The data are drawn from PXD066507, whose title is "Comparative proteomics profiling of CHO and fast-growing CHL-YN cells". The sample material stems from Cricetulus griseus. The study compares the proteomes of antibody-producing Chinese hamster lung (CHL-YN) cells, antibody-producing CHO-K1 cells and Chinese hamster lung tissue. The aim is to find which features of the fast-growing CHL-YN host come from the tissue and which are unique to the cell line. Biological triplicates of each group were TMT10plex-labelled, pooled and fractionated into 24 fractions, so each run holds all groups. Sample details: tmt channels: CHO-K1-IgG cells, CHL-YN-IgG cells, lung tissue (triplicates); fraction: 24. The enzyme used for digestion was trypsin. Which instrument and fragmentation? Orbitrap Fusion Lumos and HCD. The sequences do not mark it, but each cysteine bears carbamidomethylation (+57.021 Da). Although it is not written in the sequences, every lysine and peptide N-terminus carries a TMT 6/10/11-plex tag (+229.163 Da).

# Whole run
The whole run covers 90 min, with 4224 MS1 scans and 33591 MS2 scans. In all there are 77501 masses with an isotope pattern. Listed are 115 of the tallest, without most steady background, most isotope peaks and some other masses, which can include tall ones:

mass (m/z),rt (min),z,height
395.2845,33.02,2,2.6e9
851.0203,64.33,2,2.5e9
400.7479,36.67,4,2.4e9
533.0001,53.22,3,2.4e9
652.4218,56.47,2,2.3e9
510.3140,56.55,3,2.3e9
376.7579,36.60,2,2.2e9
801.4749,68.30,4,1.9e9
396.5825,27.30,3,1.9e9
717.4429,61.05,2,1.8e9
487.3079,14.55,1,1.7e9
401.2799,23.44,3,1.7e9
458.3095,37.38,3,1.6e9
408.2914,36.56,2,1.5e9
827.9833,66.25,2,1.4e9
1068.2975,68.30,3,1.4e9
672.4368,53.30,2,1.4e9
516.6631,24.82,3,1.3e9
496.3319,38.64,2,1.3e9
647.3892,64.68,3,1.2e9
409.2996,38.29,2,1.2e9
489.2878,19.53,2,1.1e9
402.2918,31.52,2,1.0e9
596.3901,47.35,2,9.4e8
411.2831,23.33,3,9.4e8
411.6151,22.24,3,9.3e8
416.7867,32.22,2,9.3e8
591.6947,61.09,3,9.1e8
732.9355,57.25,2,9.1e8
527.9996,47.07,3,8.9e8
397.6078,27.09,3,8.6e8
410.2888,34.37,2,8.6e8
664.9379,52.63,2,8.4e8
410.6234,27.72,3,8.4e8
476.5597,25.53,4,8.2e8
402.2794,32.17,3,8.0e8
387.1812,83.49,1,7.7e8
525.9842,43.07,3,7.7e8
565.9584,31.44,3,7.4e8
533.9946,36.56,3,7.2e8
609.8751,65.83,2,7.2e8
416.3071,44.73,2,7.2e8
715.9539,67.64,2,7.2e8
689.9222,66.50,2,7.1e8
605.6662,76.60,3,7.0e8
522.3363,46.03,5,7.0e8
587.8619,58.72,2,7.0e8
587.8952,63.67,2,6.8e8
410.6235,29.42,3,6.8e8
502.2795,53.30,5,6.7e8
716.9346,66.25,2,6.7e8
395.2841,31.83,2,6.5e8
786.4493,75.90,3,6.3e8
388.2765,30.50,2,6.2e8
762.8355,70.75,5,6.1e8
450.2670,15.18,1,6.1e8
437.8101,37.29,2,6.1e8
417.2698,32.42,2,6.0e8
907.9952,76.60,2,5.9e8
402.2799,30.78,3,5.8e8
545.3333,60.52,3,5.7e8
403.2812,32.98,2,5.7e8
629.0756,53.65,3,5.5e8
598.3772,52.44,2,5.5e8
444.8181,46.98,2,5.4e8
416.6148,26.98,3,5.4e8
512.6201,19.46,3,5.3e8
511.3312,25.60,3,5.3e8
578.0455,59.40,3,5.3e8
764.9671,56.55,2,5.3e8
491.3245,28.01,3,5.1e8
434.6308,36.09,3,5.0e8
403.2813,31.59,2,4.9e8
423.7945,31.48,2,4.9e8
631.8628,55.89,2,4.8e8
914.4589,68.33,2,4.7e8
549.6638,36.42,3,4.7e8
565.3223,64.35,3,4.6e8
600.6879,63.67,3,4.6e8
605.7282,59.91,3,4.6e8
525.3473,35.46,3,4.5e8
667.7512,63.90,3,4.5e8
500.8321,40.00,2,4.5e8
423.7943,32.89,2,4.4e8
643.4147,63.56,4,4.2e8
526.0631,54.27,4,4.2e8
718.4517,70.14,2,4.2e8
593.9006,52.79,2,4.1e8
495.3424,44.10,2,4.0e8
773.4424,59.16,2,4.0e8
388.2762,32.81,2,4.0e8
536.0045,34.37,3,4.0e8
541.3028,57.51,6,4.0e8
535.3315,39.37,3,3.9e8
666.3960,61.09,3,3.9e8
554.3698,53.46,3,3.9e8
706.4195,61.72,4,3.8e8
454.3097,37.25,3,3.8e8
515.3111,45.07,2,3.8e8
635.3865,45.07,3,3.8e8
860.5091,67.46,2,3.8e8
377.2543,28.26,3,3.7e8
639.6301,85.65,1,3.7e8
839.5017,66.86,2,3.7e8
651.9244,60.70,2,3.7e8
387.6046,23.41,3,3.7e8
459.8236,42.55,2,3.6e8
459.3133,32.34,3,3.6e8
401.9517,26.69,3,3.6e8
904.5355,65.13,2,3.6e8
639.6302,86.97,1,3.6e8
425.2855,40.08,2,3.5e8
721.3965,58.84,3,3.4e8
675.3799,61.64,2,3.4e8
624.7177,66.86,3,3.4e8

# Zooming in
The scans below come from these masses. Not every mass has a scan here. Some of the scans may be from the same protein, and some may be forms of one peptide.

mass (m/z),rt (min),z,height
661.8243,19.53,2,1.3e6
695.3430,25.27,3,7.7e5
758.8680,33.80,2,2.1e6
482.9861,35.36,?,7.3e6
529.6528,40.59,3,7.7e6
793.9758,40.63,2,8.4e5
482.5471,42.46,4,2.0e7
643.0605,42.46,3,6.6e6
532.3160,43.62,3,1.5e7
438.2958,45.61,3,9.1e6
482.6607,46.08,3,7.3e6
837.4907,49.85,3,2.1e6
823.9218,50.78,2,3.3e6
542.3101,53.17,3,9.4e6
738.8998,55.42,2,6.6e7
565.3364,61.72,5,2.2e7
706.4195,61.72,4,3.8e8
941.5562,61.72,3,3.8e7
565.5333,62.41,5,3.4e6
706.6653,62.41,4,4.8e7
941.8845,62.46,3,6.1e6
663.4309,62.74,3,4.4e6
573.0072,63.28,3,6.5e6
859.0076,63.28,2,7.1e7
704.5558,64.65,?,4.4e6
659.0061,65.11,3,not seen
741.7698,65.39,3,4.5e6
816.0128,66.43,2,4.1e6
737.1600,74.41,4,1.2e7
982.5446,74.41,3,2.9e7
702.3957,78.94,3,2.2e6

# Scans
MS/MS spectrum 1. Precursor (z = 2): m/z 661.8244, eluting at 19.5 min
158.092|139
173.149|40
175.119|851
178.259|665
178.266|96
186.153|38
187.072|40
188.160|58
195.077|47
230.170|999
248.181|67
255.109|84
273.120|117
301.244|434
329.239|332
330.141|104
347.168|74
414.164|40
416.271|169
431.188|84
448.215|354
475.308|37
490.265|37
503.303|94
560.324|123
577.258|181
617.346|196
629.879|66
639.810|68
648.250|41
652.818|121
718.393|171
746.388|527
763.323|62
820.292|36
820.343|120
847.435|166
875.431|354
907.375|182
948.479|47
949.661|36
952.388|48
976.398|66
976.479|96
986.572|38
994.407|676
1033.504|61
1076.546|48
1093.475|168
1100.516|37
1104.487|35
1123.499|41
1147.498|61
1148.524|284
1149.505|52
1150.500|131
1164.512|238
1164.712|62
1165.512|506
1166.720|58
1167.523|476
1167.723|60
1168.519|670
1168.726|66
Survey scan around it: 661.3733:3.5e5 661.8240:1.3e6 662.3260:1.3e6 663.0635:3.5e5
Assigned peaks: 158.092 y1-NH3+; 175.119 y1+; 187.072 internal-GE; 230.170 tag ion; 273.120 y2-NH3+; 301.244 a1+; 329.239 b1+; 330.141 y3-NH3+; 347.168 y3+; 416.271 b2+; 431.188 y4-NH3+; 448.215 y4+; 475.308 a3+; 503.303 b3+; 560.324 b4+; 577.258 y5+; 617.346 b5+; 652.818 p-H2O++; 718.393 a6+; 746.388 b6+; 763.323 y7+; 820.343 y8+; 847.435 a7+; 875.431 b7+; 907.375 y9+; 948.479 a8+; 976.398 y10-H2O+; 976.479 b8+; 994.407 y10+; 1033.504 b9+; 1148.524 b10+
Assignment: VSSGGEETGDR, probability 99%
Source protein: p125 (Xpc, G3GS15)

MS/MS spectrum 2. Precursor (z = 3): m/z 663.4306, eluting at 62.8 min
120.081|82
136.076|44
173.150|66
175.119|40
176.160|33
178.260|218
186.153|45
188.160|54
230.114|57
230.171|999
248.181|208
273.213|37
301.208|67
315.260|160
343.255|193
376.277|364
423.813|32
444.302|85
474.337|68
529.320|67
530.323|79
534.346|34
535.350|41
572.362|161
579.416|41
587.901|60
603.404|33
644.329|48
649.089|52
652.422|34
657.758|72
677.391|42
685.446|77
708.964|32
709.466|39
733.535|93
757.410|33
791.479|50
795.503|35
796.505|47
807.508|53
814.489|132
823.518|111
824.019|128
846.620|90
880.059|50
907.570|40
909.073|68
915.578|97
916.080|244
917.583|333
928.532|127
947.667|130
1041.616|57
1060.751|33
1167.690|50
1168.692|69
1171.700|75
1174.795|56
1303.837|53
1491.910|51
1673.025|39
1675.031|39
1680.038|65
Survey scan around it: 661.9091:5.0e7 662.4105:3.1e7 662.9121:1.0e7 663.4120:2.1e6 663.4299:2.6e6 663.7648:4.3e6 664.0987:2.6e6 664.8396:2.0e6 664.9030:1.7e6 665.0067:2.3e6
Assigned peaks: 230.171 tag ion; 315.260 a1+; 343.255 b1+; 376.277 y1+; 423.813 y3++; 444.302 b2+; 474.337 y4++; 572.362 b3+; 587.901 y6++; 652.422 y7++; 657.758 p-NH3+++; 685.446 b4+; 708.964 y8++; 709.466 y8++ M+1; 733.535 y2+; 814.489 b5+; 823.518 y10++; 824.019 y10++ M+1; 846.620 y3+; 928.532 b6+; 947.667 y4+; 1041.616 b7+; 1060.751 y5+; 1174.795 y6+; 1303.837 y7+
Assignment: ITQLENLTLKK, probability 99%
Source protein: Kinesin-like protein KIF15 (Kif15, A0A8C2QL71)

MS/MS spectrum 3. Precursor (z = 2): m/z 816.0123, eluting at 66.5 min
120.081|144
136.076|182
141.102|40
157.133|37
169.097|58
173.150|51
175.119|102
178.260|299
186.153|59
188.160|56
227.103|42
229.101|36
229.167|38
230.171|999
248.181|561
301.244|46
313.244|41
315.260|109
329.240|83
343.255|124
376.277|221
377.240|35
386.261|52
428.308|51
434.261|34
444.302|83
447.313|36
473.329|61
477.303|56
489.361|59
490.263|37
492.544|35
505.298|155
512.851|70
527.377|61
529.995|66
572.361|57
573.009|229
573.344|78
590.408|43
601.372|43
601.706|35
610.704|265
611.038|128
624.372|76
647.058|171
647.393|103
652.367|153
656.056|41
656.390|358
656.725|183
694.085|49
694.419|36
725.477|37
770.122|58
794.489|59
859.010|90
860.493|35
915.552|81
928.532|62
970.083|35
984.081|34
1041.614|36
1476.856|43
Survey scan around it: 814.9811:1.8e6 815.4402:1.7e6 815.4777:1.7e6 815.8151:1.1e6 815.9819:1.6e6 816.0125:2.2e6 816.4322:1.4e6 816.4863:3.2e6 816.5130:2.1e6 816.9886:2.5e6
Against scan 2, the neutral mass is about 357.26 Da lighter. The peaks in common include scan 2's b1+, b2+, b3+, b6+, b7+ and y1+. Moved by the same mass: that scan's y3+ to 489.361 (y2+ here), y4+ to 590.408 (y3+ here).
Assigned peaks: 230.171 tag ion; 315.260 a1+; 343.255 b1+; 376.277 y1+; 444.302 b2+; 489.361 y2+; 572.361 b3+; 590.408 y3+; 928.532 b6+; 1041.614 b7+
Assignment: ITQLENLTLK, probability 90%
Source protein: Kinesin-like protein KIF15 (Kif15, A0A8C2QL71)

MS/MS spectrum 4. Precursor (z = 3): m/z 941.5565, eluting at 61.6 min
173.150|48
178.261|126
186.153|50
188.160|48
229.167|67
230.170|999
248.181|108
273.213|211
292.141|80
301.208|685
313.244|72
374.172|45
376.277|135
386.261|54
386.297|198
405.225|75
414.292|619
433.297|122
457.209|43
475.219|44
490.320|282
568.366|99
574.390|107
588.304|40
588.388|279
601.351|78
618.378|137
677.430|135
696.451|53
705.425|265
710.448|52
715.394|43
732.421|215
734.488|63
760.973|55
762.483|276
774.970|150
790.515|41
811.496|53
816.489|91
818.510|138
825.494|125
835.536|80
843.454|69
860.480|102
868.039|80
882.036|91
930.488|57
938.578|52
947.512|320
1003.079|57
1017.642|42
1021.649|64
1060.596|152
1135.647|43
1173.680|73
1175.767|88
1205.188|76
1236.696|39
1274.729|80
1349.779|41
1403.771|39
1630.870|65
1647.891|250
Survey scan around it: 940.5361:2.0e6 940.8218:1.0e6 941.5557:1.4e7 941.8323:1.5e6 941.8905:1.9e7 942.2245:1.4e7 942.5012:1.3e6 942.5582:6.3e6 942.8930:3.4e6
Assigned peaks: 230.170 tag ion; 273.213 a1+; 292.141 internal-PGH; 301.208 b1+; 374.172 internal-PFE; 376.277 y1+; 386.297 a2+; 405.225 internal-LPGH; 414.292 b2+; 433.297 y2+; 475.219 internal-PFET; 490.320 y3+; 568.366 b4+; 588.304 internal-PFETL; 588.388 b7++; 601.351 y4-NH3+; 618.378 y4+; 677.430 a5+; 705.425 b5+; 710.448 b9++; 715.394 y5-NH3+; 732.421 y5+; 762.483 internal-PGHLK; 774.970 b10++; 790.515 a6+; 816.489 b11-H2O++; 818.510 b6+; 825.494 b11++; 843.454 y6-NH3+; 860.480 y6+; 882.036 b12++; 930.488 y7-NH3+; 938.578 b13++; 947.512 y7+; 1003.079 y14++; 1060.596 y8+; 1173.680 y9+; 1175.767 b7+; 1205.188 y18++; 1274.729 y10+; 1403.771 y11+; 1630.870 y13-NH3+; 1647.891 y13+
Assignment: ALPGHLKPFETLLSQNQGGK, probability 99%
Source protein: Glutathione S-transferase (Gstp1, A0A8C2MT86)

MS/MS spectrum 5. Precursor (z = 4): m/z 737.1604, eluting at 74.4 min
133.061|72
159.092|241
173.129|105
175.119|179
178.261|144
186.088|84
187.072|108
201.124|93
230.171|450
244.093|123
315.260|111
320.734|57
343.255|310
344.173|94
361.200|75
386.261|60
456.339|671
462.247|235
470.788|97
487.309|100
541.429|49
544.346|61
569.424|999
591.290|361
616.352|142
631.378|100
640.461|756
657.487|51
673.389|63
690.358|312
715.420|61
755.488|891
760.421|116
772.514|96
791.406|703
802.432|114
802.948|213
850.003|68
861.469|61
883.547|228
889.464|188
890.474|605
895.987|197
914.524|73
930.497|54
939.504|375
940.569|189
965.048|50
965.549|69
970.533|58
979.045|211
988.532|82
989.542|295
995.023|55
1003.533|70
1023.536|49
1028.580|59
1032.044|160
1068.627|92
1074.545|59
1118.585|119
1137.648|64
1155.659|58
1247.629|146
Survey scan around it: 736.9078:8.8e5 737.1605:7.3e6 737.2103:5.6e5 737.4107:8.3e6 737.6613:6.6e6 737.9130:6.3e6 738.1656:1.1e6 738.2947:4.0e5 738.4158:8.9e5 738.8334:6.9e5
Assigned peaks: 159.092 Imm-W; 173.129 internal-VT-CO; 175.119 y1+; 186.088 internal-QG; 187.072 internal-AD; 201.124 internal-VT; 230.171 tag ion; 244.093 internal-DQ; 315.260 a1+; 343.255 b1+; 344.173 y2-NH3+; 361.200 y2+; 456.339 b2+; 462.247 y3+; 487.309 internal-KE; 541.429 a3+; 544.346 internal-WK; 569.424 b3+; 591.290 y4+; 616.352 internal-KEE; 631.378 internal-SWK; 640.461 b4+; 673.389 internal-WKE; 690.358 y5+; 715.420 internal-KEEV; 755.488 b5+; 760.421 internal-SWKE; 791.406 y6+; 802.432 internal-WKEE; 802.948 y11++; 850.003 b11++; 883.547 b6+; 890.474 y7+; 895.987 y12++; 914.524 b12++; 930.497 y13-H2O++; 939.504 y13++; 940.569 b7+; 970.533 b13-NH3++; 979.045 b13++; 989.542 y8+; 995.023 y14-NH3++; 1003.533 y14++; 1023.536 y15-NH3++; 1028.580 b14++; 1032.044 y15++; 1068.627 b8+; 1118.585 y9+; 1137.648 b9-H2O+; 1155.659 b9+; 1247.629 y10+
Assignment: ILLADQGQSWKEEVVTVETWR, probability 99%
Source protein: Glutathione S-transferase (Gstp1, A0A8C2MT86)

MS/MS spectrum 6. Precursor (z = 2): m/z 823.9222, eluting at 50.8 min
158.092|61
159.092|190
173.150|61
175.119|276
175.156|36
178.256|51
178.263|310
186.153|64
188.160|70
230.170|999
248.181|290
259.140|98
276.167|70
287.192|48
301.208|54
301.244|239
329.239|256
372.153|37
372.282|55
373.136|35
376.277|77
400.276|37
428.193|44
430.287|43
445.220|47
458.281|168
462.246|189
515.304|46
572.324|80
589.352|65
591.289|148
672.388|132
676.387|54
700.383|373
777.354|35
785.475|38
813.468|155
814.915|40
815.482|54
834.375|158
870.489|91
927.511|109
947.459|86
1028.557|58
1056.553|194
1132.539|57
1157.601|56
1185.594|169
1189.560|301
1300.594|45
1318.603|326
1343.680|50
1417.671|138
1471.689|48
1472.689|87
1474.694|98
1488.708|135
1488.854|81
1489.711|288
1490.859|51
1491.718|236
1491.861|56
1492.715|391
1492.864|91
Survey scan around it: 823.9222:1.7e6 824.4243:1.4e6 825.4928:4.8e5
Assigned peaks: 158.092 y1-NH3+; 159.092 Imm-W; 175.119 y1+; 230.170 tag ion; 259.140 y2-NH3+; 276.167 y2+; 301.244 a1+; 329.239 b1+; 372.153 internal-EGGQ; 373.136 internal-GGEE; 430.287 a2+; 445.220 y3-NH3+; 458.281 b2+; 462.246 y3+; 515.304 b3+; 572.324 b4+; 591.289 y4+; 672.388 a5+; 700.383 b5+; 777.354 y6+; 785.475 a6+; 813.468 b6+; 814.915 p-H2O++; 834.375 y7+; 870.489 b7+; 927.511 b8+; 947.459 y8+; 1028.557 a9+; 1056.553 b9+; 1132.539 y10+; 1157.601 a10+; 1185.594 b10+; 1189.560 y11+; 1300.594 y12-H2O+; 1318.603 y12+
Assignment: VEGGQLGGEEWTR, probability 99%
Source protein: SHC-transforming protein 1 (Shc1, G3HC68)

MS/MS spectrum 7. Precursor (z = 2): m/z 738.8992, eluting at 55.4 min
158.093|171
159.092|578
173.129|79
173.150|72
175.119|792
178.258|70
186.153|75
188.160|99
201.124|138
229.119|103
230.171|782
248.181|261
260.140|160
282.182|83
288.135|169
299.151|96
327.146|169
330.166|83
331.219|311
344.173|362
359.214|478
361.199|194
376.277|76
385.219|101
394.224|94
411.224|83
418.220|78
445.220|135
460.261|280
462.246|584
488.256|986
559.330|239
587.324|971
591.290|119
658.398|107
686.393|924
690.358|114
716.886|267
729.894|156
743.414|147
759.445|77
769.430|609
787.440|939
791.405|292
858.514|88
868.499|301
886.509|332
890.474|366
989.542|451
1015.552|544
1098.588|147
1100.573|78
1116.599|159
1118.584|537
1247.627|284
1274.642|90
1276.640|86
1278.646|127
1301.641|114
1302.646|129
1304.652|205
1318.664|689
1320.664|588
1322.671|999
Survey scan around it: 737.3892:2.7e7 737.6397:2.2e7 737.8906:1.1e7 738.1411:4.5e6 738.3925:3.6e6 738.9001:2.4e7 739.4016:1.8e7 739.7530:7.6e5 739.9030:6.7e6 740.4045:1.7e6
Compared with scan 5, this peptide measures about 1468.83 Da lighter. Shared peaks include scan 5's y2+, y3+, y4+, y5+, y6+, y7+, y8+ and y9+.
Assigned peaks: 158.093 y1-NH3+; 159.092 Imm-W; 173.129 internal-VT-CO; 175.119 y1+; 201.124 internal-VT; 229.119 internal-EV; 230.171 tag ion; 260.140 internal-TW-CO; 288.135 internal-TW; 330.166 internal-TVE; 331.219 a1+; 344.173 y2-NH3+; 359.214 b1+; 361.199 y2+; 445.220 y3-NH3+; 460.261 a2+; 462.246 y3+; 488.256 b2+; 559.330 a3+; 587.324 b3+; 591.290 y4+; 658.398 a4+; 686.393 b4+; 690.358 y5+; 729.894 p-H2O++; 759.445 a5+; 769.430 b5-H2O+; 787.440 b5+; 791.405 y6+; 858.514 a6+; 868.499 b6-H2O+; 886.509 b6+; 890.474 y7+; 989.542 y8+; 1015.552 b7+; 1098.588 b8-H2O+; 1100.573 y9-H2O+; 1116.599 b8+; 1118.584 y9+
Assignment: EEVVTVETWR, probability 99%
Source protein: Glutathione S-transferase (Gstp1, A0A8C2MT86)

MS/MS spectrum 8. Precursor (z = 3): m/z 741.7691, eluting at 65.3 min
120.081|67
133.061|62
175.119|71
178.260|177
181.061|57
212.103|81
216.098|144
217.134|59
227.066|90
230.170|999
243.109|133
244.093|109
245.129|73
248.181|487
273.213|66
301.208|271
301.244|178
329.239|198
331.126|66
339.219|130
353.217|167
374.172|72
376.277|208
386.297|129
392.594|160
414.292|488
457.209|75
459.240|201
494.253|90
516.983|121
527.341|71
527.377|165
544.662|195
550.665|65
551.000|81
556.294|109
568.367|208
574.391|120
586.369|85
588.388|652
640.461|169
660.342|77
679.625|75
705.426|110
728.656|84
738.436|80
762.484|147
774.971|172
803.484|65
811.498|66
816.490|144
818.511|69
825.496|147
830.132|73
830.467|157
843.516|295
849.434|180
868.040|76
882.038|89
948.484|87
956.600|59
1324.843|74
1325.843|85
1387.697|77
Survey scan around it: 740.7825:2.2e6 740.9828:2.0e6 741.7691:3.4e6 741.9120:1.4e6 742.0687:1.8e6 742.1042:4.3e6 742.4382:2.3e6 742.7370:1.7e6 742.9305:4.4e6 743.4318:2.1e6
Relative to scan 4, this peptide measures about 599.36 Da lighter. Recurring here: that scan's b2+, b4+, b5+, b6+, b7++, b10++, b11++ and b12++. Moved by the same mass: that scan's y5+ to 133.061 (y1+ here).
Assigned peaks: 120.081 Imm-F; 133.061 y1+; 230.170 tag ion; 243.109 y2-H2O+; 244.093 y2-NH3+; 273.213 a1+; 301.208 b1+; 331.126 y3-NH3+; 353.217 b5++; 374.172 internal-PFE; 386.297 a2+; 414.292 b2+; 568.367 b4+; 588.388 b7++; 705.426 b5+; 762.484 internal-PGHLK; 774.971 b10++; 816.490 b11-H2O++; 818.511 b6+; 825.496 b11++; 882.038 b12++
Assignment: ALPGHLKPFETLLSQN, probability 99%
Source protein: Glutathione S-transferase (Gstp1, A0A8C2MT86)

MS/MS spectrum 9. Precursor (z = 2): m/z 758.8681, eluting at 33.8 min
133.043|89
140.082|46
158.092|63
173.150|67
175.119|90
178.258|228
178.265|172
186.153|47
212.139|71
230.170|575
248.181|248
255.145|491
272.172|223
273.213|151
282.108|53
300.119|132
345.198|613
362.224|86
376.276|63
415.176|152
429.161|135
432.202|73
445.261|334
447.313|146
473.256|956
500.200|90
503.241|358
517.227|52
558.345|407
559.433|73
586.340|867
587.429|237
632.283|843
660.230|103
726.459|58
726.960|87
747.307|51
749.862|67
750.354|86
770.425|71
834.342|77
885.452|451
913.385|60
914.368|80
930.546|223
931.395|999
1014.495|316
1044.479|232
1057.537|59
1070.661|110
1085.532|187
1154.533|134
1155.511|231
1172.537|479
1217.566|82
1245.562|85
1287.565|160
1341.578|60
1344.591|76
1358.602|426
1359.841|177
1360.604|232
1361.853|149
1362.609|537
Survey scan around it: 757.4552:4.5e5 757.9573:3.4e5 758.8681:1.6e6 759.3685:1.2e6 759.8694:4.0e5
Assigned peaks: 133.043 Imm-C(cam); 158.092 y1-NH3+; 175.119 y1+; 230.170 tag ion; 255.145 y2-NH3+; 272.172 y2+; 282.108 internal-PSD-H2O; 300.119 internal-PSD; 345.198 b1+; 415.176 y3-NH3+; 429.161 internal-PSDE; 432.202 y3+; 445.261 a2+; 473.256 b2+; 500.200 internal-PSDEA; 503.241 y4+; 558.345 a3+; 586.340 b3+; 632.283 y5+; 660.230 internal-PSDEAC; 747.307 y6+; 749.862 p-H2O++; 750.354 p-NH3++; 770.425 b5+; 834.342 y7+; 885.452 b6+; 913.385 y8-H2O+; 914.368 y8-NH3+; 931.395 y8+; 1014.495 b7+; 1044.479 y9+; 1057.537 a8+; 1085.532 b8+; 1154.533 y10-H2O+; 1155.511 y10-NH3+; 1172.537 y10+; 1217.566 a9+; 1245.562 b9+
Assignment: DQLPSDEACPR, probability 99%
Source protein: A-kinase anchor protein 1, mitochondrial (Akap1, A0A8C2LIQ2)

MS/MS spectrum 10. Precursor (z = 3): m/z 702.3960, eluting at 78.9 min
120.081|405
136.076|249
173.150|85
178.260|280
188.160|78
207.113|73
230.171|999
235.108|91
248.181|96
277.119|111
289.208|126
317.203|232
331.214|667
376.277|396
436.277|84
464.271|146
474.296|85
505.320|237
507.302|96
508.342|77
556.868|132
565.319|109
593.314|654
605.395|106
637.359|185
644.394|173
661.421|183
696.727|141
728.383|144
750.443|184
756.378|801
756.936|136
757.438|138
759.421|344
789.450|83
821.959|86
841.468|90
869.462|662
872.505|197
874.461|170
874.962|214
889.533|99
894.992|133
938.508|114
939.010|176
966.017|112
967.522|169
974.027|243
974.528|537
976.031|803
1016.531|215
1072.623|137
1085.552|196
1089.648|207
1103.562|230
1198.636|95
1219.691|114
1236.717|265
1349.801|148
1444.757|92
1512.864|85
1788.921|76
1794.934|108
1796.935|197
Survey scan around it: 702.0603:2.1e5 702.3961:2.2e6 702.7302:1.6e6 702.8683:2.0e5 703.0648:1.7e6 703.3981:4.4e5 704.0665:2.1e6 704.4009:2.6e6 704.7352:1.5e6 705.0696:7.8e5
Assigned peaks: 120.081 Imm-F; 136.076 Imm-Y; 207.113 internal-FS-CO; 230.171 tag ion; 235.108 internal-FS; 277.119 internal-FE; 289.208 a1+; 317.203 b1+; 331.214 y3++; 376.277 y1+; 436.277 a2+; 464.271 b2+; 505.320 y2+; 565.319 a3+; 593.314 b3+; 644.394 y3-NH3+; 661.421 y3+; 696.727 p-NH3+++; 728.383 a4+; 756.378 b4+; 756.936 y10++; 757.438 y10++ M+1; 759.421 y4-NH3+; 841.468 a5+; 869.462 b5+; 872.505 y5-NH3+; 889.533 y5+; 894.992 y12++; 1016.531 b6+; 1072.623 y7-NH3+; 1085.552 b7-H2O+; 1089.648 y7+; 1103.562 b7+; 1198.636 b8-H2O+; 1219.691 y8-NH3+; 1236.717 y8+; 1349.801 y9+; 1444.757 b10+; 1512.864 y10+
Assignment: SFEYLFSLIDREK, probability 99%
Source protein: Kinesin-like protein KIF15 (Kif15, A0A8C2QL71)

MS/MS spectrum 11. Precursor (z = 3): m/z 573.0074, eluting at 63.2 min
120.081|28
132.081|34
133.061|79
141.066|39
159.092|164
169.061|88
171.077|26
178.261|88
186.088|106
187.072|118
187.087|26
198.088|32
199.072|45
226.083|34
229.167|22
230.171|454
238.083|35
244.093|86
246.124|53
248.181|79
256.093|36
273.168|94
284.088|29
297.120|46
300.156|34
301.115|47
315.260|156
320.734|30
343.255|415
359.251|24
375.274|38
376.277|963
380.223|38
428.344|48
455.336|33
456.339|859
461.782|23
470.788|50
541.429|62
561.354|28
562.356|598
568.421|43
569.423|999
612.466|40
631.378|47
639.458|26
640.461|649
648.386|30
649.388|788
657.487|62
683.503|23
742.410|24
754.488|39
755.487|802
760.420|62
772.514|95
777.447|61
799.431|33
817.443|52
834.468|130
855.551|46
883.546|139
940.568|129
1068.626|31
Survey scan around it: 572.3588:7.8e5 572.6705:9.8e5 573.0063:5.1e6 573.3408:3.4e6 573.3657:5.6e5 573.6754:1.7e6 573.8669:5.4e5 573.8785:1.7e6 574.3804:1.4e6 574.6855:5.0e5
Relative to scan 5, this peptide measures about 1228.61 Da lighter. Recurring here: scan 5's b1+, b2+, b3+, b4+, b5+, b6+, b7+ and b8+.
Assigned peaks: 159.092 Imm-W; 186.088 internal-QG; 187.072 internal-AD; 230.171 tag ion; 244.093 internal-DQ; 273.168 y2-NH3++; 300.156 internal-LAD; 301.115 internal-DQG; 315.260 a1+; 343.255 b1+; 359.251 y1-NH3+; 376.277 y1+; 380.223 y4-H2O++; 428.344 a2+; 456.339 b2+; 541.429 a3+; 562.356 y2+; 569.423 b3+; 612.466 a4+; 631.378 y3-H2O+; 640.461 b4+; 649.388 y3+; 755.487 b5+; 760.420 y4-NH3+; 777.447 y4+; 817.443 y5-NH3+; 834.468 y5+; 855.551 a6+; 883.546 b6+; 940.568 b7+; 1068.626 b8+
Assignment: ILLADQGQSWK, probability 99%
Source protein: Glutathione S-transferase (Gstp1, A0A8C2MT86)

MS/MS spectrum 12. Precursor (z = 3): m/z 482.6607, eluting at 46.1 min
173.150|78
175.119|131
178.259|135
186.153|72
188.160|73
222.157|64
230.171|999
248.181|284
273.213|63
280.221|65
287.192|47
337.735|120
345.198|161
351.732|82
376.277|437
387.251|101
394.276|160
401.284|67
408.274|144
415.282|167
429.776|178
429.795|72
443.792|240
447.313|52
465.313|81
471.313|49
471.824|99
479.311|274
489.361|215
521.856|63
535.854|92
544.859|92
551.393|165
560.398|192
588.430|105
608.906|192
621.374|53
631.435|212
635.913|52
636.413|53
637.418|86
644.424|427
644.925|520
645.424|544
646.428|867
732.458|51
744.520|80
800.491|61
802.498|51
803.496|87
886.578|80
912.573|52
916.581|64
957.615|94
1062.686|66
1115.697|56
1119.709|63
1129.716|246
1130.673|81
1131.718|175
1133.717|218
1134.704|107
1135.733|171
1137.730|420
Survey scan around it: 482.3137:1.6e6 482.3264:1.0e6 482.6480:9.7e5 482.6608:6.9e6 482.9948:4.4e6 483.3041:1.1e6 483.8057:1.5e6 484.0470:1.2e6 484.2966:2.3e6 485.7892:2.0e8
Assigned peaks: 230.171 tag ion; 345.198 b1+; 351.732 b2++; 376.277 y1+; 408.274 b3++; 443.792 b4++; 479.311 b5++; 489.361 y2+; 535.854 b6++; 551.393 y6++; 560.398 y3+; 631.435 y4+; 744.520 y5+; 886.578 b4+; 957.615 b5+
Assignment: DKLAAIK, probability 99%
Source protein: CCR4-NOT transcription complex subunit 2 (LOC100755143, A0A9J7F550)

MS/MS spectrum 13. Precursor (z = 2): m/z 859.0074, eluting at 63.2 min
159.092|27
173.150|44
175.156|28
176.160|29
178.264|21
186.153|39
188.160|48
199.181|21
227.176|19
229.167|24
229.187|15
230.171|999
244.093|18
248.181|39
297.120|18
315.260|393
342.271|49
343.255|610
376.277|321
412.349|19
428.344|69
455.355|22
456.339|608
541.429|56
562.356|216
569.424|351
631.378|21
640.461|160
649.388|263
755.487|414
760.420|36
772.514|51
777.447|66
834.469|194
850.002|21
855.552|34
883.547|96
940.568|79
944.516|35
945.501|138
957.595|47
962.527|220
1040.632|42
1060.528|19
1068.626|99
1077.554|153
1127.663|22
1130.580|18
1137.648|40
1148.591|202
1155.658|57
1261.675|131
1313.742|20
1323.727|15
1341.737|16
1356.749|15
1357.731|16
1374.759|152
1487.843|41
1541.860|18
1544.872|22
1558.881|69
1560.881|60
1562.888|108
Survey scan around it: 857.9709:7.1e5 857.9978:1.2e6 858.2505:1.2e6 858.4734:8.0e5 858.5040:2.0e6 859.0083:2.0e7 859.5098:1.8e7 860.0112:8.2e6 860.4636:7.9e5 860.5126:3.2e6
Same neutral mass as scan 11, at another charge and at about the same time. The peaks in common include scan 11's b6+, b7+, b8+, y1+, y2+, y3+, y4+ and y5+.
Assigned peaks: 159.092 Imm-W; 199.181 internal-LL-CO; 227.176 internal-LL; 230.171 tag ion; 244.093 internal-DQ; 315.260 a1+; 343.255 b1+; 376.277 y1+; 428.344 a2+; 456.339 b2+; 541.429 a3+; 562.356 y2+; 569.424 b3+; 631.378 y3-H2O+; 640.461 b4+; 649.388 y3+; 755.487 b5+; 760.420 y4-NH3+; 777.447 y4+; 834.469 y5+; 850.002 p-H2O++; 855.552 a6+; 883.547 b6+; 940.568 b7+; 944.516 y6-H2O+; 945.501 y6-NH3+; 962.527 y6+; 1040.632 a8+; 1060.528 y7-NH3+; 1068.626 b8+; 1077.554 y7+; 1127.663 a9+; 1130.580 y8-H2O+; 1137.648 b9-H2O+; 1148.591 y8+; 1155.658 b9+; 1261.675 y9+; 1313.742 a10+; 1323.727 b10-H2O+; 1341.737 b10+; 1356.749 y10-H2O+; 1357.731 y10-NH3+; 1374.759 y10+
Assignment: ILLADQGQSWK, probability 99%
Source protein: Glutathione S-transferase (Gstp1, A0A8C2MT86)

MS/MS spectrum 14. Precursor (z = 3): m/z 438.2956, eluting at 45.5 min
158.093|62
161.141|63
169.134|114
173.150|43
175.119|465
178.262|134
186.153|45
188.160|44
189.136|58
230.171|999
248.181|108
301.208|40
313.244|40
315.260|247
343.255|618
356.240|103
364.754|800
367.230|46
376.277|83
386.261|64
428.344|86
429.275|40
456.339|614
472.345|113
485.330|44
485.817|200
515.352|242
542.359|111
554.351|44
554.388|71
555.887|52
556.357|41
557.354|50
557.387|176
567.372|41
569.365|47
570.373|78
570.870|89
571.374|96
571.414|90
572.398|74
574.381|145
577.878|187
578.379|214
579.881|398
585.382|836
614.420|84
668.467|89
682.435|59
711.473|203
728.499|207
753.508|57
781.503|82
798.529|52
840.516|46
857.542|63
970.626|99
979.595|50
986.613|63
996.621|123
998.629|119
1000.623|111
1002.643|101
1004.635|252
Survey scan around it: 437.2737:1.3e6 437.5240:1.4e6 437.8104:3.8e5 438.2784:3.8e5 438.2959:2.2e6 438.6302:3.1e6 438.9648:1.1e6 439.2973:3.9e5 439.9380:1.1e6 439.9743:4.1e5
Assigned peaks: 158.093 y1-NH3+; 175.119 y1+; 230.171 tag ion; 315.260 a1+; 343.255 b1+; 356.240 y4-NH3++; 364.754 y4++; 428.344 a2+; 429.275 y5++; 456.339 b2+; 485.817 y6++; 515.352 y2-NH3+; 554.388 internal-PVK; 557.387 a3+; 567.372 b3-H2O+; 585.382 b3+; 614.420 y3-NH3+; 682.435 b4+; 711.473 y4-NH3+; 728.499 y4+; 753.508 a5+; 781.503 b5+; 840.516 y5-NH3+; 857.542 y5+; 970.626 y6+
Assignment: LLEPVKR, probability 99%
Source protein: Kinesin-like protein KIF15 (Kif15, A0A8C2QL71)

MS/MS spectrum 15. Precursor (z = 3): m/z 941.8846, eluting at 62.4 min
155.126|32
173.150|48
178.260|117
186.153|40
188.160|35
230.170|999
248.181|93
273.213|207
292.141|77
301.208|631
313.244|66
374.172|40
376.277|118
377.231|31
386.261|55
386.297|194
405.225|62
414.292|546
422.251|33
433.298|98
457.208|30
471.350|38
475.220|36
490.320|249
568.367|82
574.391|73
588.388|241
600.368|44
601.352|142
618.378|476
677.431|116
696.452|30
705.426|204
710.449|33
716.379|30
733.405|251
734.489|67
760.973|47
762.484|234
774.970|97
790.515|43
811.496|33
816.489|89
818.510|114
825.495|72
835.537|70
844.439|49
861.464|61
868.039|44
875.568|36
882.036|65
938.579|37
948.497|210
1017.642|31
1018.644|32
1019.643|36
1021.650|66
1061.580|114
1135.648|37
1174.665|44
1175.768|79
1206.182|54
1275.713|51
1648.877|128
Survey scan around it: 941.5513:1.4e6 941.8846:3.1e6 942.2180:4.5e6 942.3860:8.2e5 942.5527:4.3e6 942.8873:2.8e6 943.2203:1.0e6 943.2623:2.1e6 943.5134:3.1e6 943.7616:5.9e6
Compared with scan 4, the neutral mass is about 0.98 Da heavier. Shared peaks include that scan's b10++, b11++, b12++, b13++, y1+, y2+, y3+ and y4+. Shifted by that mass: that scan's y5+ to 733.405, y6+ to 861.464, y7+ to 948.497, y8+ to 1061.580, y9+ to 1174.665.
Assigned peaks: 230.170 tag ion; 273.213 a1+; 292.141 internal-PGH; 301.208 b1+; 374.172 internal-PFE; 376.277 y1+; 386.297 a2+; 405.225 internal-LPGH; 414.292 b2+; 433.298 y2+; 471.350 internal-LK; 475.220 internal-PFET; 490.320 y3+; 568.367 b4+; 588.388 b7++; 600.368 y4-H2O+; 601.352 y4-NH3+; 618.378 y4+; 677.431 a5+; 705.426 b5+; 710.449 b9++; 716.379 y5-NH3+; 733.405 y5+; 762.484 internal-PGHLK; 774.970 b10++; 790.515 a6+; 816.489 b11-H2O++; 818.510 b6+; 825.495 b11++; 844.439 y6-NH3+; 861.464 y6+; 882.036 b12++; 938.579 b13++; 948.497 y7+; 1061.580 y8+; 1174.665 y9+; 1175.768 b7+; 1275.713 y10+; 1648.877 y13+
Assignment: ALPGHLKPFETLLSQN[+0.9840]QGGK, probability 99%
Source protein: Glutathione S-transferase (Gstp1, A0A8C2MT86)

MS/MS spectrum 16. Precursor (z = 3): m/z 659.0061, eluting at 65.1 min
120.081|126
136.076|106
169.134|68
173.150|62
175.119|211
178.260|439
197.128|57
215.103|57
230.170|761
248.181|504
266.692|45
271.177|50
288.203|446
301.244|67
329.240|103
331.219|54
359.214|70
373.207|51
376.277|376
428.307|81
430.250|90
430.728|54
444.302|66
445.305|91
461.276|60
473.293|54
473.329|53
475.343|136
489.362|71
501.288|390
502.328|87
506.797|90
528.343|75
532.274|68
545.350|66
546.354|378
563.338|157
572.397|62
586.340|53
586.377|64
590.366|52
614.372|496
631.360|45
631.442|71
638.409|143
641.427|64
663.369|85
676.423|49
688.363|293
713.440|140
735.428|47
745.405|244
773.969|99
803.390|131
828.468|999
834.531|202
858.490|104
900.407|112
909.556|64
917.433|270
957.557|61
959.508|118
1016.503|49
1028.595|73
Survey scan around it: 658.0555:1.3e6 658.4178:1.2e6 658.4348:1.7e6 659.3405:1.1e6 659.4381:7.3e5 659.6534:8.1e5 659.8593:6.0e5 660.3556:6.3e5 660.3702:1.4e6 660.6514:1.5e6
Assigned peaks: 175.119 y1+; 215.103 internal-VD; 230.170 tag ion; 271.177 y2-NH3+; 288.203 y2+; 331.219 a1+; 359.214 b1+; 430.250 b2+; 473.293 a3+; 501.288 b3+; 532.274 y4+; 586.377 a4+; 614.372 b4+; 688.363 y6+; 713.440 b5+; 803.390 y7+; 828.468 b6+; 900.407 y8-NH3+; 917.433 y8+; 959.508 b7+; 1016.503 y9+
Assignment: EAALVDMVNDGVEDLR, probability 99%
Source protein: Glutathione S-transferase (Gstp1, A0A8C2MT86)

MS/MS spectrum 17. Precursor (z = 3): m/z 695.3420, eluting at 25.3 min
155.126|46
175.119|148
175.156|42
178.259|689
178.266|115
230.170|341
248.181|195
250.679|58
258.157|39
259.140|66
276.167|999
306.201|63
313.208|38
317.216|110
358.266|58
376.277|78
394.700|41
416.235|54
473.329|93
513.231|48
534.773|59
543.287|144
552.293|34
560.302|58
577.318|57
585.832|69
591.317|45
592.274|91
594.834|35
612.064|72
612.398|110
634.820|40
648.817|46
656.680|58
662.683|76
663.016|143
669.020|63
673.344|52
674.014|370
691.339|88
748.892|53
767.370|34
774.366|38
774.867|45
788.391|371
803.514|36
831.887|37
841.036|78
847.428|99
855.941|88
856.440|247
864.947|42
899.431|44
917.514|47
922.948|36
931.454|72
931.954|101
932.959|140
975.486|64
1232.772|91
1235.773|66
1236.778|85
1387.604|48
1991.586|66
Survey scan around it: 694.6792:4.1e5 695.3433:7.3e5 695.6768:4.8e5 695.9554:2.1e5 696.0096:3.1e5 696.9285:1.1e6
Assigned peaks: 175.119 y1+; 230.170 tag ion; 258.157 y2-H2O+; 259.140 y2-NH3+; 276.167 y2+; 306.201 b3-H3PO4++; 394.700 y7++; 513.231 internal-PSNVD; 543.287 b8-H3PO4++; 592.274 b8++; 648.817 b9++; 662.683 p-H3PO4+++; 663.016 p-H3PO4+++ M+1; 691.339 y6+; 748.892 b12-H3PO4++; 788.391 y7+; 855.941 b14-H3PO4++
Assignment: RRS[+79.9663]ESSGNLPSNVDTR, probability 70%; or RRSESS[+79.9663]GNLPSNVDTR, probability 15%; or RRSES[+79.9663]SGNLPSNVDTR, probability 10%
Localization is not certain.
Source protein: A-kinase anchor protein 1, mitochondrial (Akap1, A0A8C2LIQ2)

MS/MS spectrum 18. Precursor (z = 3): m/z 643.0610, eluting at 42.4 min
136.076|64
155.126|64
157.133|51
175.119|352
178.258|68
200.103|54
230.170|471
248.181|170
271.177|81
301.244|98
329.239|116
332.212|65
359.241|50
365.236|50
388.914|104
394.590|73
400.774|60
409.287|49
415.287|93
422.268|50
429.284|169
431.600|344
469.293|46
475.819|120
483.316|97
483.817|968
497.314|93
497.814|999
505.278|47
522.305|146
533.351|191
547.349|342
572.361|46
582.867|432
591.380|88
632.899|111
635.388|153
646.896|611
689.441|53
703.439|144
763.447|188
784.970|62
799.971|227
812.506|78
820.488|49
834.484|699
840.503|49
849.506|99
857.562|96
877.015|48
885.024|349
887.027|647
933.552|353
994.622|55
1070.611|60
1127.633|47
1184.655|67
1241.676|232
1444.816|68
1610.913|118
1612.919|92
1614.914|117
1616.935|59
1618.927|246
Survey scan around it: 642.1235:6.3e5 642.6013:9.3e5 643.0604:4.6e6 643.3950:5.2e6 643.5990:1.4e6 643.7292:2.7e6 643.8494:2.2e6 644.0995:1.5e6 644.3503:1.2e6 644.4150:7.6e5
Assigned peaks: 136.076 Imm-Y; 175.119 y1+; 200.103 internal-AQ; 230.170 tag ion; 271.177 y2-NH3+; 301.244 a1+; 329.239 b1+; 359.241 y3+; 400.774 b4++; 415.287 internal-KG; 429.284 b5++; 497.814 b6++; 505.278 y4-NH3+; 522.305 y4+; 547.349 b7++; 582.867 b8++; 635.388 y5+; 646.896 b9++; 703.439 b10++; 763.447 y6+; 784.970 b11++; 799.971 y13++; 820.488 b12++; 834.484 y7+; 857.562 b5+; 933.552 y8+; 994.622 b6+; 1070.611 y9+; 1127.633 y10+; 1184.655 y11+; 1241.676 y12+
Assignment: VKGGGHVAQIYAIR, probability 99%
Source protein: Small ribosomal subunit protein uS9 (Rps16, A0A061HTB4)

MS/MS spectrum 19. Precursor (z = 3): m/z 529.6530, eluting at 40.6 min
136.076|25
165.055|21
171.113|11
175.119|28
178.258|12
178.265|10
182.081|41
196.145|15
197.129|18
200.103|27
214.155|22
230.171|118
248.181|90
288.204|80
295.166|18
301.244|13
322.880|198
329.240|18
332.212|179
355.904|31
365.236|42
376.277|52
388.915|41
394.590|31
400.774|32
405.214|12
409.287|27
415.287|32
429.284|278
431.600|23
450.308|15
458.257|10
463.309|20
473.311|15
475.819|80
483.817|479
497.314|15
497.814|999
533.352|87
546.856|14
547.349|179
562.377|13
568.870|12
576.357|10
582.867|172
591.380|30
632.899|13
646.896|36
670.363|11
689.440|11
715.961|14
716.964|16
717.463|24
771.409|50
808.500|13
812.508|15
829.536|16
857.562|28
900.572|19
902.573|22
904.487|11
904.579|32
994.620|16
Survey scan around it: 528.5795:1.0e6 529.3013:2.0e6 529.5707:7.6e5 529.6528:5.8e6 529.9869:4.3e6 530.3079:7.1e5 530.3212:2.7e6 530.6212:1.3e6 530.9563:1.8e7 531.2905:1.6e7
Compared with scan 18, the neutral mass is about 340.22 Da lighter. Recurring here: that scan's b4++, b5+, b5++, b6+, b6++, b7++, b8++ and b9++. Moved by the same mass: scan 18's y4+ to 182.081 (y1+ here), y5+ to 295.166 (y2+ here).
Assigned peaks: 136.076 Imm-Y; 171.113 internal-VA; 182.081 y1+; 200.103 internal-AQ; 230.171 tag ion; 295.166 y2+; 301.244 a1+; 329.240 b1+; 400.774 b4++; 405.214 y3-H2O+; 415.287 internal-KG; 429.284 b5++; 497.814 b6++; 547.349 b7++; 582.867 b8++; 646.896 b9++; 857.562 b5+; 994.620 b6+
Assignment: VKGGGHVAQIY, probability 99%
Source protein: Small ribosomal subunit protein uS9 (Rps16, A0A061HTB4)

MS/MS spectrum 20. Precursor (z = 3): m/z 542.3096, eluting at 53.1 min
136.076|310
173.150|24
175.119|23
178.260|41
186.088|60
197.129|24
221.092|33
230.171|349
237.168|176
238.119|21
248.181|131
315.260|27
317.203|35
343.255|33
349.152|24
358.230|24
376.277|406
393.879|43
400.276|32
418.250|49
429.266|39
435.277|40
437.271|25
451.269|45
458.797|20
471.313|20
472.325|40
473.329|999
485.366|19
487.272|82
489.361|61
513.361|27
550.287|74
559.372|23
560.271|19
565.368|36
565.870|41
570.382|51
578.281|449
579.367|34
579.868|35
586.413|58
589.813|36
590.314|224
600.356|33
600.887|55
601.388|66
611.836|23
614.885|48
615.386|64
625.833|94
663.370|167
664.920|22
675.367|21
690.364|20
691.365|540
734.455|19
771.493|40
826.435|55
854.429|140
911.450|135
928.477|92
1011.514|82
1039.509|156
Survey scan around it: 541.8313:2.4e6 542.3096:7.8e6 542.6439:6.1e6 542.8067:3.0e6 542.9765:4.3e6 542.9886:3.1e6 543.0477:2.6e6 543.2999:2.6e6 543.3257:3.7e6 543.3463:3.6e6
Assigned peaks: 136.076 Imm-Y; 186.088 internal-GQ; 221.092 internal-YG; 230.171 tag ion; 237.168 y2++; 317.203 b1+; 349.152 internal-YGQ; 376.277 y1+; 418.250 b2+; 473.329 y2+; 550.287 a3+; 560.271 b3-H2O+; 578.281 b3+; 586.413 y3+; 663.370 a4+; 691.365 b4+; 771.493 y5+; 826.435 a5+; 854.429 b5+; 911.450 b6+; 1011.514 a7+; 1039.509 b7+
Assignment: STCLYGQLPK, probability 99%
Source protein: Glutathione S-transferase (Gstp1, A0A8C2MT86)

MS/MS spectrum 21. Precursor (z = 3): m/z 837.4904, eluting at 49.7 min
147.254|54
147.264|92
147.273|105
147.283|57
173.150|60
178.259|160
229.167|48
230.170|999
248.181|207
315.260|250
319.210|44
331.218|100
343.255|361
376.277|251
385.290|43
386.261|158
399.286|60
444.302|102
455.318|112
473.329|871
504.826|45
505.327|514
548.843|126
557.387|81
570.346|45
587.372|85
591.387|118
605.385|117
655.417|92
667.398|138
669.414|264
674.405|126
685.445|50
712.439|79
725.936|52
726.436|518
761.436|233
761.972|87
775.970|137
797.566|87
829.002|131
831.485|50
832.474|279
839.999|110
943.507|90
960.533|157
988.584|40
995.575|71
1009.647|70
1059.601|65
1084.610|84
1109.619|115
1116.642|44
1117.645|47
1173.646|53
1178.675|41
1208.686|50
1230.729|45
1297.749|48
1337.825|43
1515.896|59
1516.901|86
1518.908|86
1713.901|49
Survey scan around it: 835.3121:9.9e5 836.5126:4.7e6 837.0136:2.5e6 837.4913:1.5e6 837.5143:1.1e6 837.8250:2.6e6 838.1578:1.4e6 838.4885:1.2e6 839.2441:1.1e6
Assigned peaks: 230.170 tag ion; 315.260 a1+; 343.255 b1+; 376.277 y1+; 399.286 b3++; 455.318 y2-H2O+; 473.329 y2+; 505.327 b5++; 548.843 b6++; 570.346 y3-NH3+; 587.372 y3+; 605.385 b7++; 667.398 internal-PKPD; 669.414 b8++; 674.405 y4+; 726.436 b9++; 761.436 y5+; 775.970 b10++; 797.566 b3+; 831.485 p-H2O+++; 832.474 y6+; 839.999 b11++; 943.507 y7-NH3+; 960.533 y7+; 1009.647 b5+; 1059.601 y8+; 1084.610 y16++; 1173.646 y9+; 1337.825 b8+; 1713.901 y14+
Assignment: LPKPDSLQNVQASSNPK, probability 99%
Source protein: A-kinase anchor protein 1, mitochondrial (Akap1, A0A8C2LIQ2)

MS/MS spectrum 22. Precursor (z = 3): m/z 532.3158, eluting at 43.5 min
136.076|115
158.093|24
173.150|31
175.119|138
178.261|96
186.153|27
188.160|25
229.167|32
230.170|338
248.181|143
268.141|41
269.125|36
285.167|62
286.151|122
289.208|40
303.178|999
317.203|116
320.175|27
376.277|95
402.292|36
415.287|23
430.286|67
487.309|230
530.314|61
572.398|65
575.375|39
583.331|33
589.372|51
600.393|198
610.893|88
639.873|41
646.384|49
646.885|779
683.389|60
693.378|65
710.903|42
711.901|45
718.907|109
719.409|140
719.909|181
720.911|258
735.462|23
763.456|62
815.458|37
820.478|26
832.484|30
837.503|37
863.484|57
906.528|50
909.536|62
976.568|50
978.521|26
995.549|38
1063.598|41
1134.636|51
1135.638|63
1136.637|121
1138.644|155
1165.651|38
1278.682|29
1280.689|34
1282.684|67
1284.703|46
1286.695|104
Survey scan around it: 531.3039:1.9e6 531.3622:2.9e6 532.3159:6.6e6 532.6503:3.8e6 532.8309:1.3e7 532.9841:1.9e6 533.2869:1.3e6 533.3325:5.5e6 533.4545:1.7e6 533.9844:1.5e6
Assigned peaks: 136.076 Imm-Y; 158.093 y1-NH3+; 175.119 y1+; 230.170 tag ion; 285.167 y2-H2O+; 286.151 y2-NH3+; 289.208 a1+; 303.178 y2+; 317.203 b1+; 402.292 a2+; 415.287 internal-GK; 430.286 b2+; 487.309 b3+; 530.314 internal-GKD; 572.398 a4+; 583.331 y8++; 589.372 b7++; 600.393 b4+; 639.873 y9++; 646.885 b8++; 693.378 internal-YGKD; 735.462 a5+; 763.456 b5+; 815.458 y5-NH3+; 820.478 b6+; 832.484 y5+; 978.521 y6-NH3+; 995.549 y6+; 1165.651 y8+
Assignment: SLGLYGKDQR, probability 99%
Source protein: Glutathione S-transferase (Gstp1, A0A8C2MT86)

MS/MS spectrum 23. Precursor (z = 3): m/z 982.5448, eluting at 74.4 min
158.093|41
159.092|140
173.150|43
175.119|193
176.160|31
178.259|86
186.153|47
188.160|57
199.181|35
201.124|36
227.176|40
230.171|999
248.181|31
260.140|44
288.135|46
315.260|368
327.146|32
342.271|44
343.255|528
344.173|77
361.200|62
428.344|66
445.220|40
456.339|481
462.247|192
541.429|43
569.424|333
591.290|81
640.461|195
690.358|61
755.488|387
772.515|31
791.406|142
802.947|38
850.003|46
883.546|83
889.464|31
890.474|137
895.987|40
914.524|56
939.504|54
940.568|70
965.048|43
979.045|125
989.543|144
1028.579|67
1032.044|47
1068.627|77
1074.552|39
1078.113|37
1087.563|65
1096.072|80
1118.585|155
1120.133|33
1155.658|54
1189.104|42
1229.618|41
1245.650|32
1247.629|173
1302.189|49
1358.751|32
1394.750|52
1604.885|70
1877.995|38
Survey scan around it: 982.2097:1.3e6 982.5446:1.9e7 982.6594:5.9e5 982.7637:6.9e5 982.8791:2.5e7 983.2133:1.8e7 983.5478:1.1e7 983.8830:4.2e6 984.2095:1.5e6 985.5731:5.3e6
Same neutral mass as scan 5, at another charge and at about the same time. The peaks in common include scan 5's y7+, y8+, y9+, y10+, y11++, y12++, y13++ and y15++.
Assigned peaks: 158.093 y1-NH3+; 159.092 Imm-W; 175.119 y1+; 199.181 internal-LL-CO; 201.124 internal-VT; 227.176 internal-LL; 230.171 tag ion; 260.140 internal-TW-CO; 288.135 internal-TW; 315.260 a1+; 343.255 b1+; 344.173 y2-NH3+; 361.200 y2+; 428.344 a2+; 445.220 y3-NH3+; 456.339 b2+; 462.247 y3+; 541.429 a3+; 569.424 b3+; 591.290 y4+; 640.461 b4+; 690.358 y5+; 755.488 b5+; 791.406 y6+; 802.947 y11++; 850.003 b11++; 883.546 b6+; 890.474 y7+; 895.987 y12++; 914.524 b12++; 939.504 y13++; 940.568 b7+; 979.045 b13++; 989.543 y8+; 1028.579 b14++; 1032.044 y15++; 1068.627 b8+; 1078.113 b15++; 1087.563 y16-NH3++; 1096.072 y16++; 1118.585 y9+; 1120.133 b16-NH3++; 1155.658 b9+; 1189.104 y18++; 1229.618 y10-H2O+; 1245.650 y19++; 1247.629 y10+; 1302.189 y20++; 1604.885 y11+; 1877.995 y13+
Assignment: ILLADQGQSWKEEVVTVETWR, probability 99%
Source protein: Glutathione S-transferase (Gstp1, A0A8C2MT86)

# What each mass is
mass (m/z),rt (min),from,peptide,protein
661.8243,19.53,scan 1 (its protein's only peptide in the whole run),VSSGGEETGDR,Xpc (rests on one peptide)
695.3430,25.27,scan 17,RRS[+79.9663]ESSGNLPSNVDTR (site uncertain),Akap1
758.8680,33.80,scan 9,DQLPSDEACPR,Akap1
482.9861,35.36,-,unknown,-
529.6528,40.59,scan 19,VKGGGHVAQIY,Rps16
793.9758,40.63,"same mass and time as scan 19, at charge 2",VKGGGHVAQIY,Rps16
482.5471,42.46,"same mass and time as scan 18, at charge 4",VKGGGHVAQIYAIR,Rps16
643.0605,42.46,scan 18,VKGGGHVAQIYAIR,Rps16
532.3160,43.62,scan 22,SLGLYGKDQR,Gstp1
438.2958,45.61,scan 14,LLEPVKR,Kif15
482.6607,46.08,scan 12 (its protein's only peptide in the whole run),DKLAAIK,CCR4-NOT transcription complex subunit 2 (A0A9J7F550) (rests on one peptide)
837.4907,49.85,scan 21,LPKPDSLQNVQASSNPK,Akap1
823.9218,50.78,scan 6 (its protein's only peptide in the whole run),VEGGQLGGEEWTR,Shc1 (rests on one peptide)
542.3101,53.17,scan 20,STCLYGQLPK,Gstp1
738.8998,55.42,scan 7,EEVVTVETWR,Gstp1
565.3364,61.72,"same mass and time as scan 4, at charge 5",ALPGHLKPFETLLSQNQGGK,Gstp1
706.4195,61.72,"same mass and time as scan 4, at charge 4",ALPGHLKPFETLLSQNQGGK,Gstp1
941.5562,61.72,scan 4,ALPGHLKPFETLLSQNQGGK,Gstp1
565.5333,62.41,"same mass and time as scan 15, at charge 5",ALPGHLKPFETLLSQN[+0.9840]QGGK,Gstp1
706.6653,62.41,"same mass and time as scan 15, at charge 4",ALPGHLKPFETLLSQN[+0.9840]QGGK,Gstp1
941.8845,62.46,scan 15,ALPGHLKPFETLLSQN[+0.9840]QGGK,Gstp1
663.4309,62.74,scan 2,ITQLENLTLKK,Kif15
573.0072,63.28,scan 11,ILLADQGQSWK,Gstp1
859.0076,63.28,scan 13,ILLADQGQSWK,Gstp1
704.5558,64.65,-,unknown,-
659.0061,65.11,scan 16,EAALVDMVNDGVEDLR,Gstp1
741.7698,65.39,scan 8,ALPGHLKPFETLLSQN,Gstp1
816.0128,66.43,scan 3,ITQLENLTLK,Kif15
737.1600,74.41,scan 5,ILLADQGQSWKEEVVTVETWR,Gstp1
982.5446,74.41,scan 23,ILLADQGQSWKEEVVTVETWR,Gstp1
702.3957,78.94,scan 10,SFEYLFSLIDREK,Kif15

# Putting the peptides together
- Scans 2, 3, 10 and 14: 4 peptides of Kinesin-like protein KIF15 (Kif15, A0A8C2QL71). These scans cover residues 139-151, 439-449 and 529-535 of its 1389 residues.
- Scans 4, 5, 7, 8, 11, 13, 15, 16, 20, 22 and 23: 8 peptides of Glutathione S-transferase (Gstp1, A0A8C2MT86). These scans cover residues 20-40, 46-55, 76-101 and 122-141 of its 210 residues.
- Scans 9, 17 and 21: 3 peptides of A-kinase anchor protein 1, mitochondrial (Akap1, A0A8C2LIQ2). These scans cover residues 82-92, 126-141 and 562-578 of its 878 residues.
- Scans 18 and 19: 2 peptides of Small ribosomal subunit protein uS9 (Rps16, A0A061HTB4). These scans cover residues 72-85 of its 146 residues.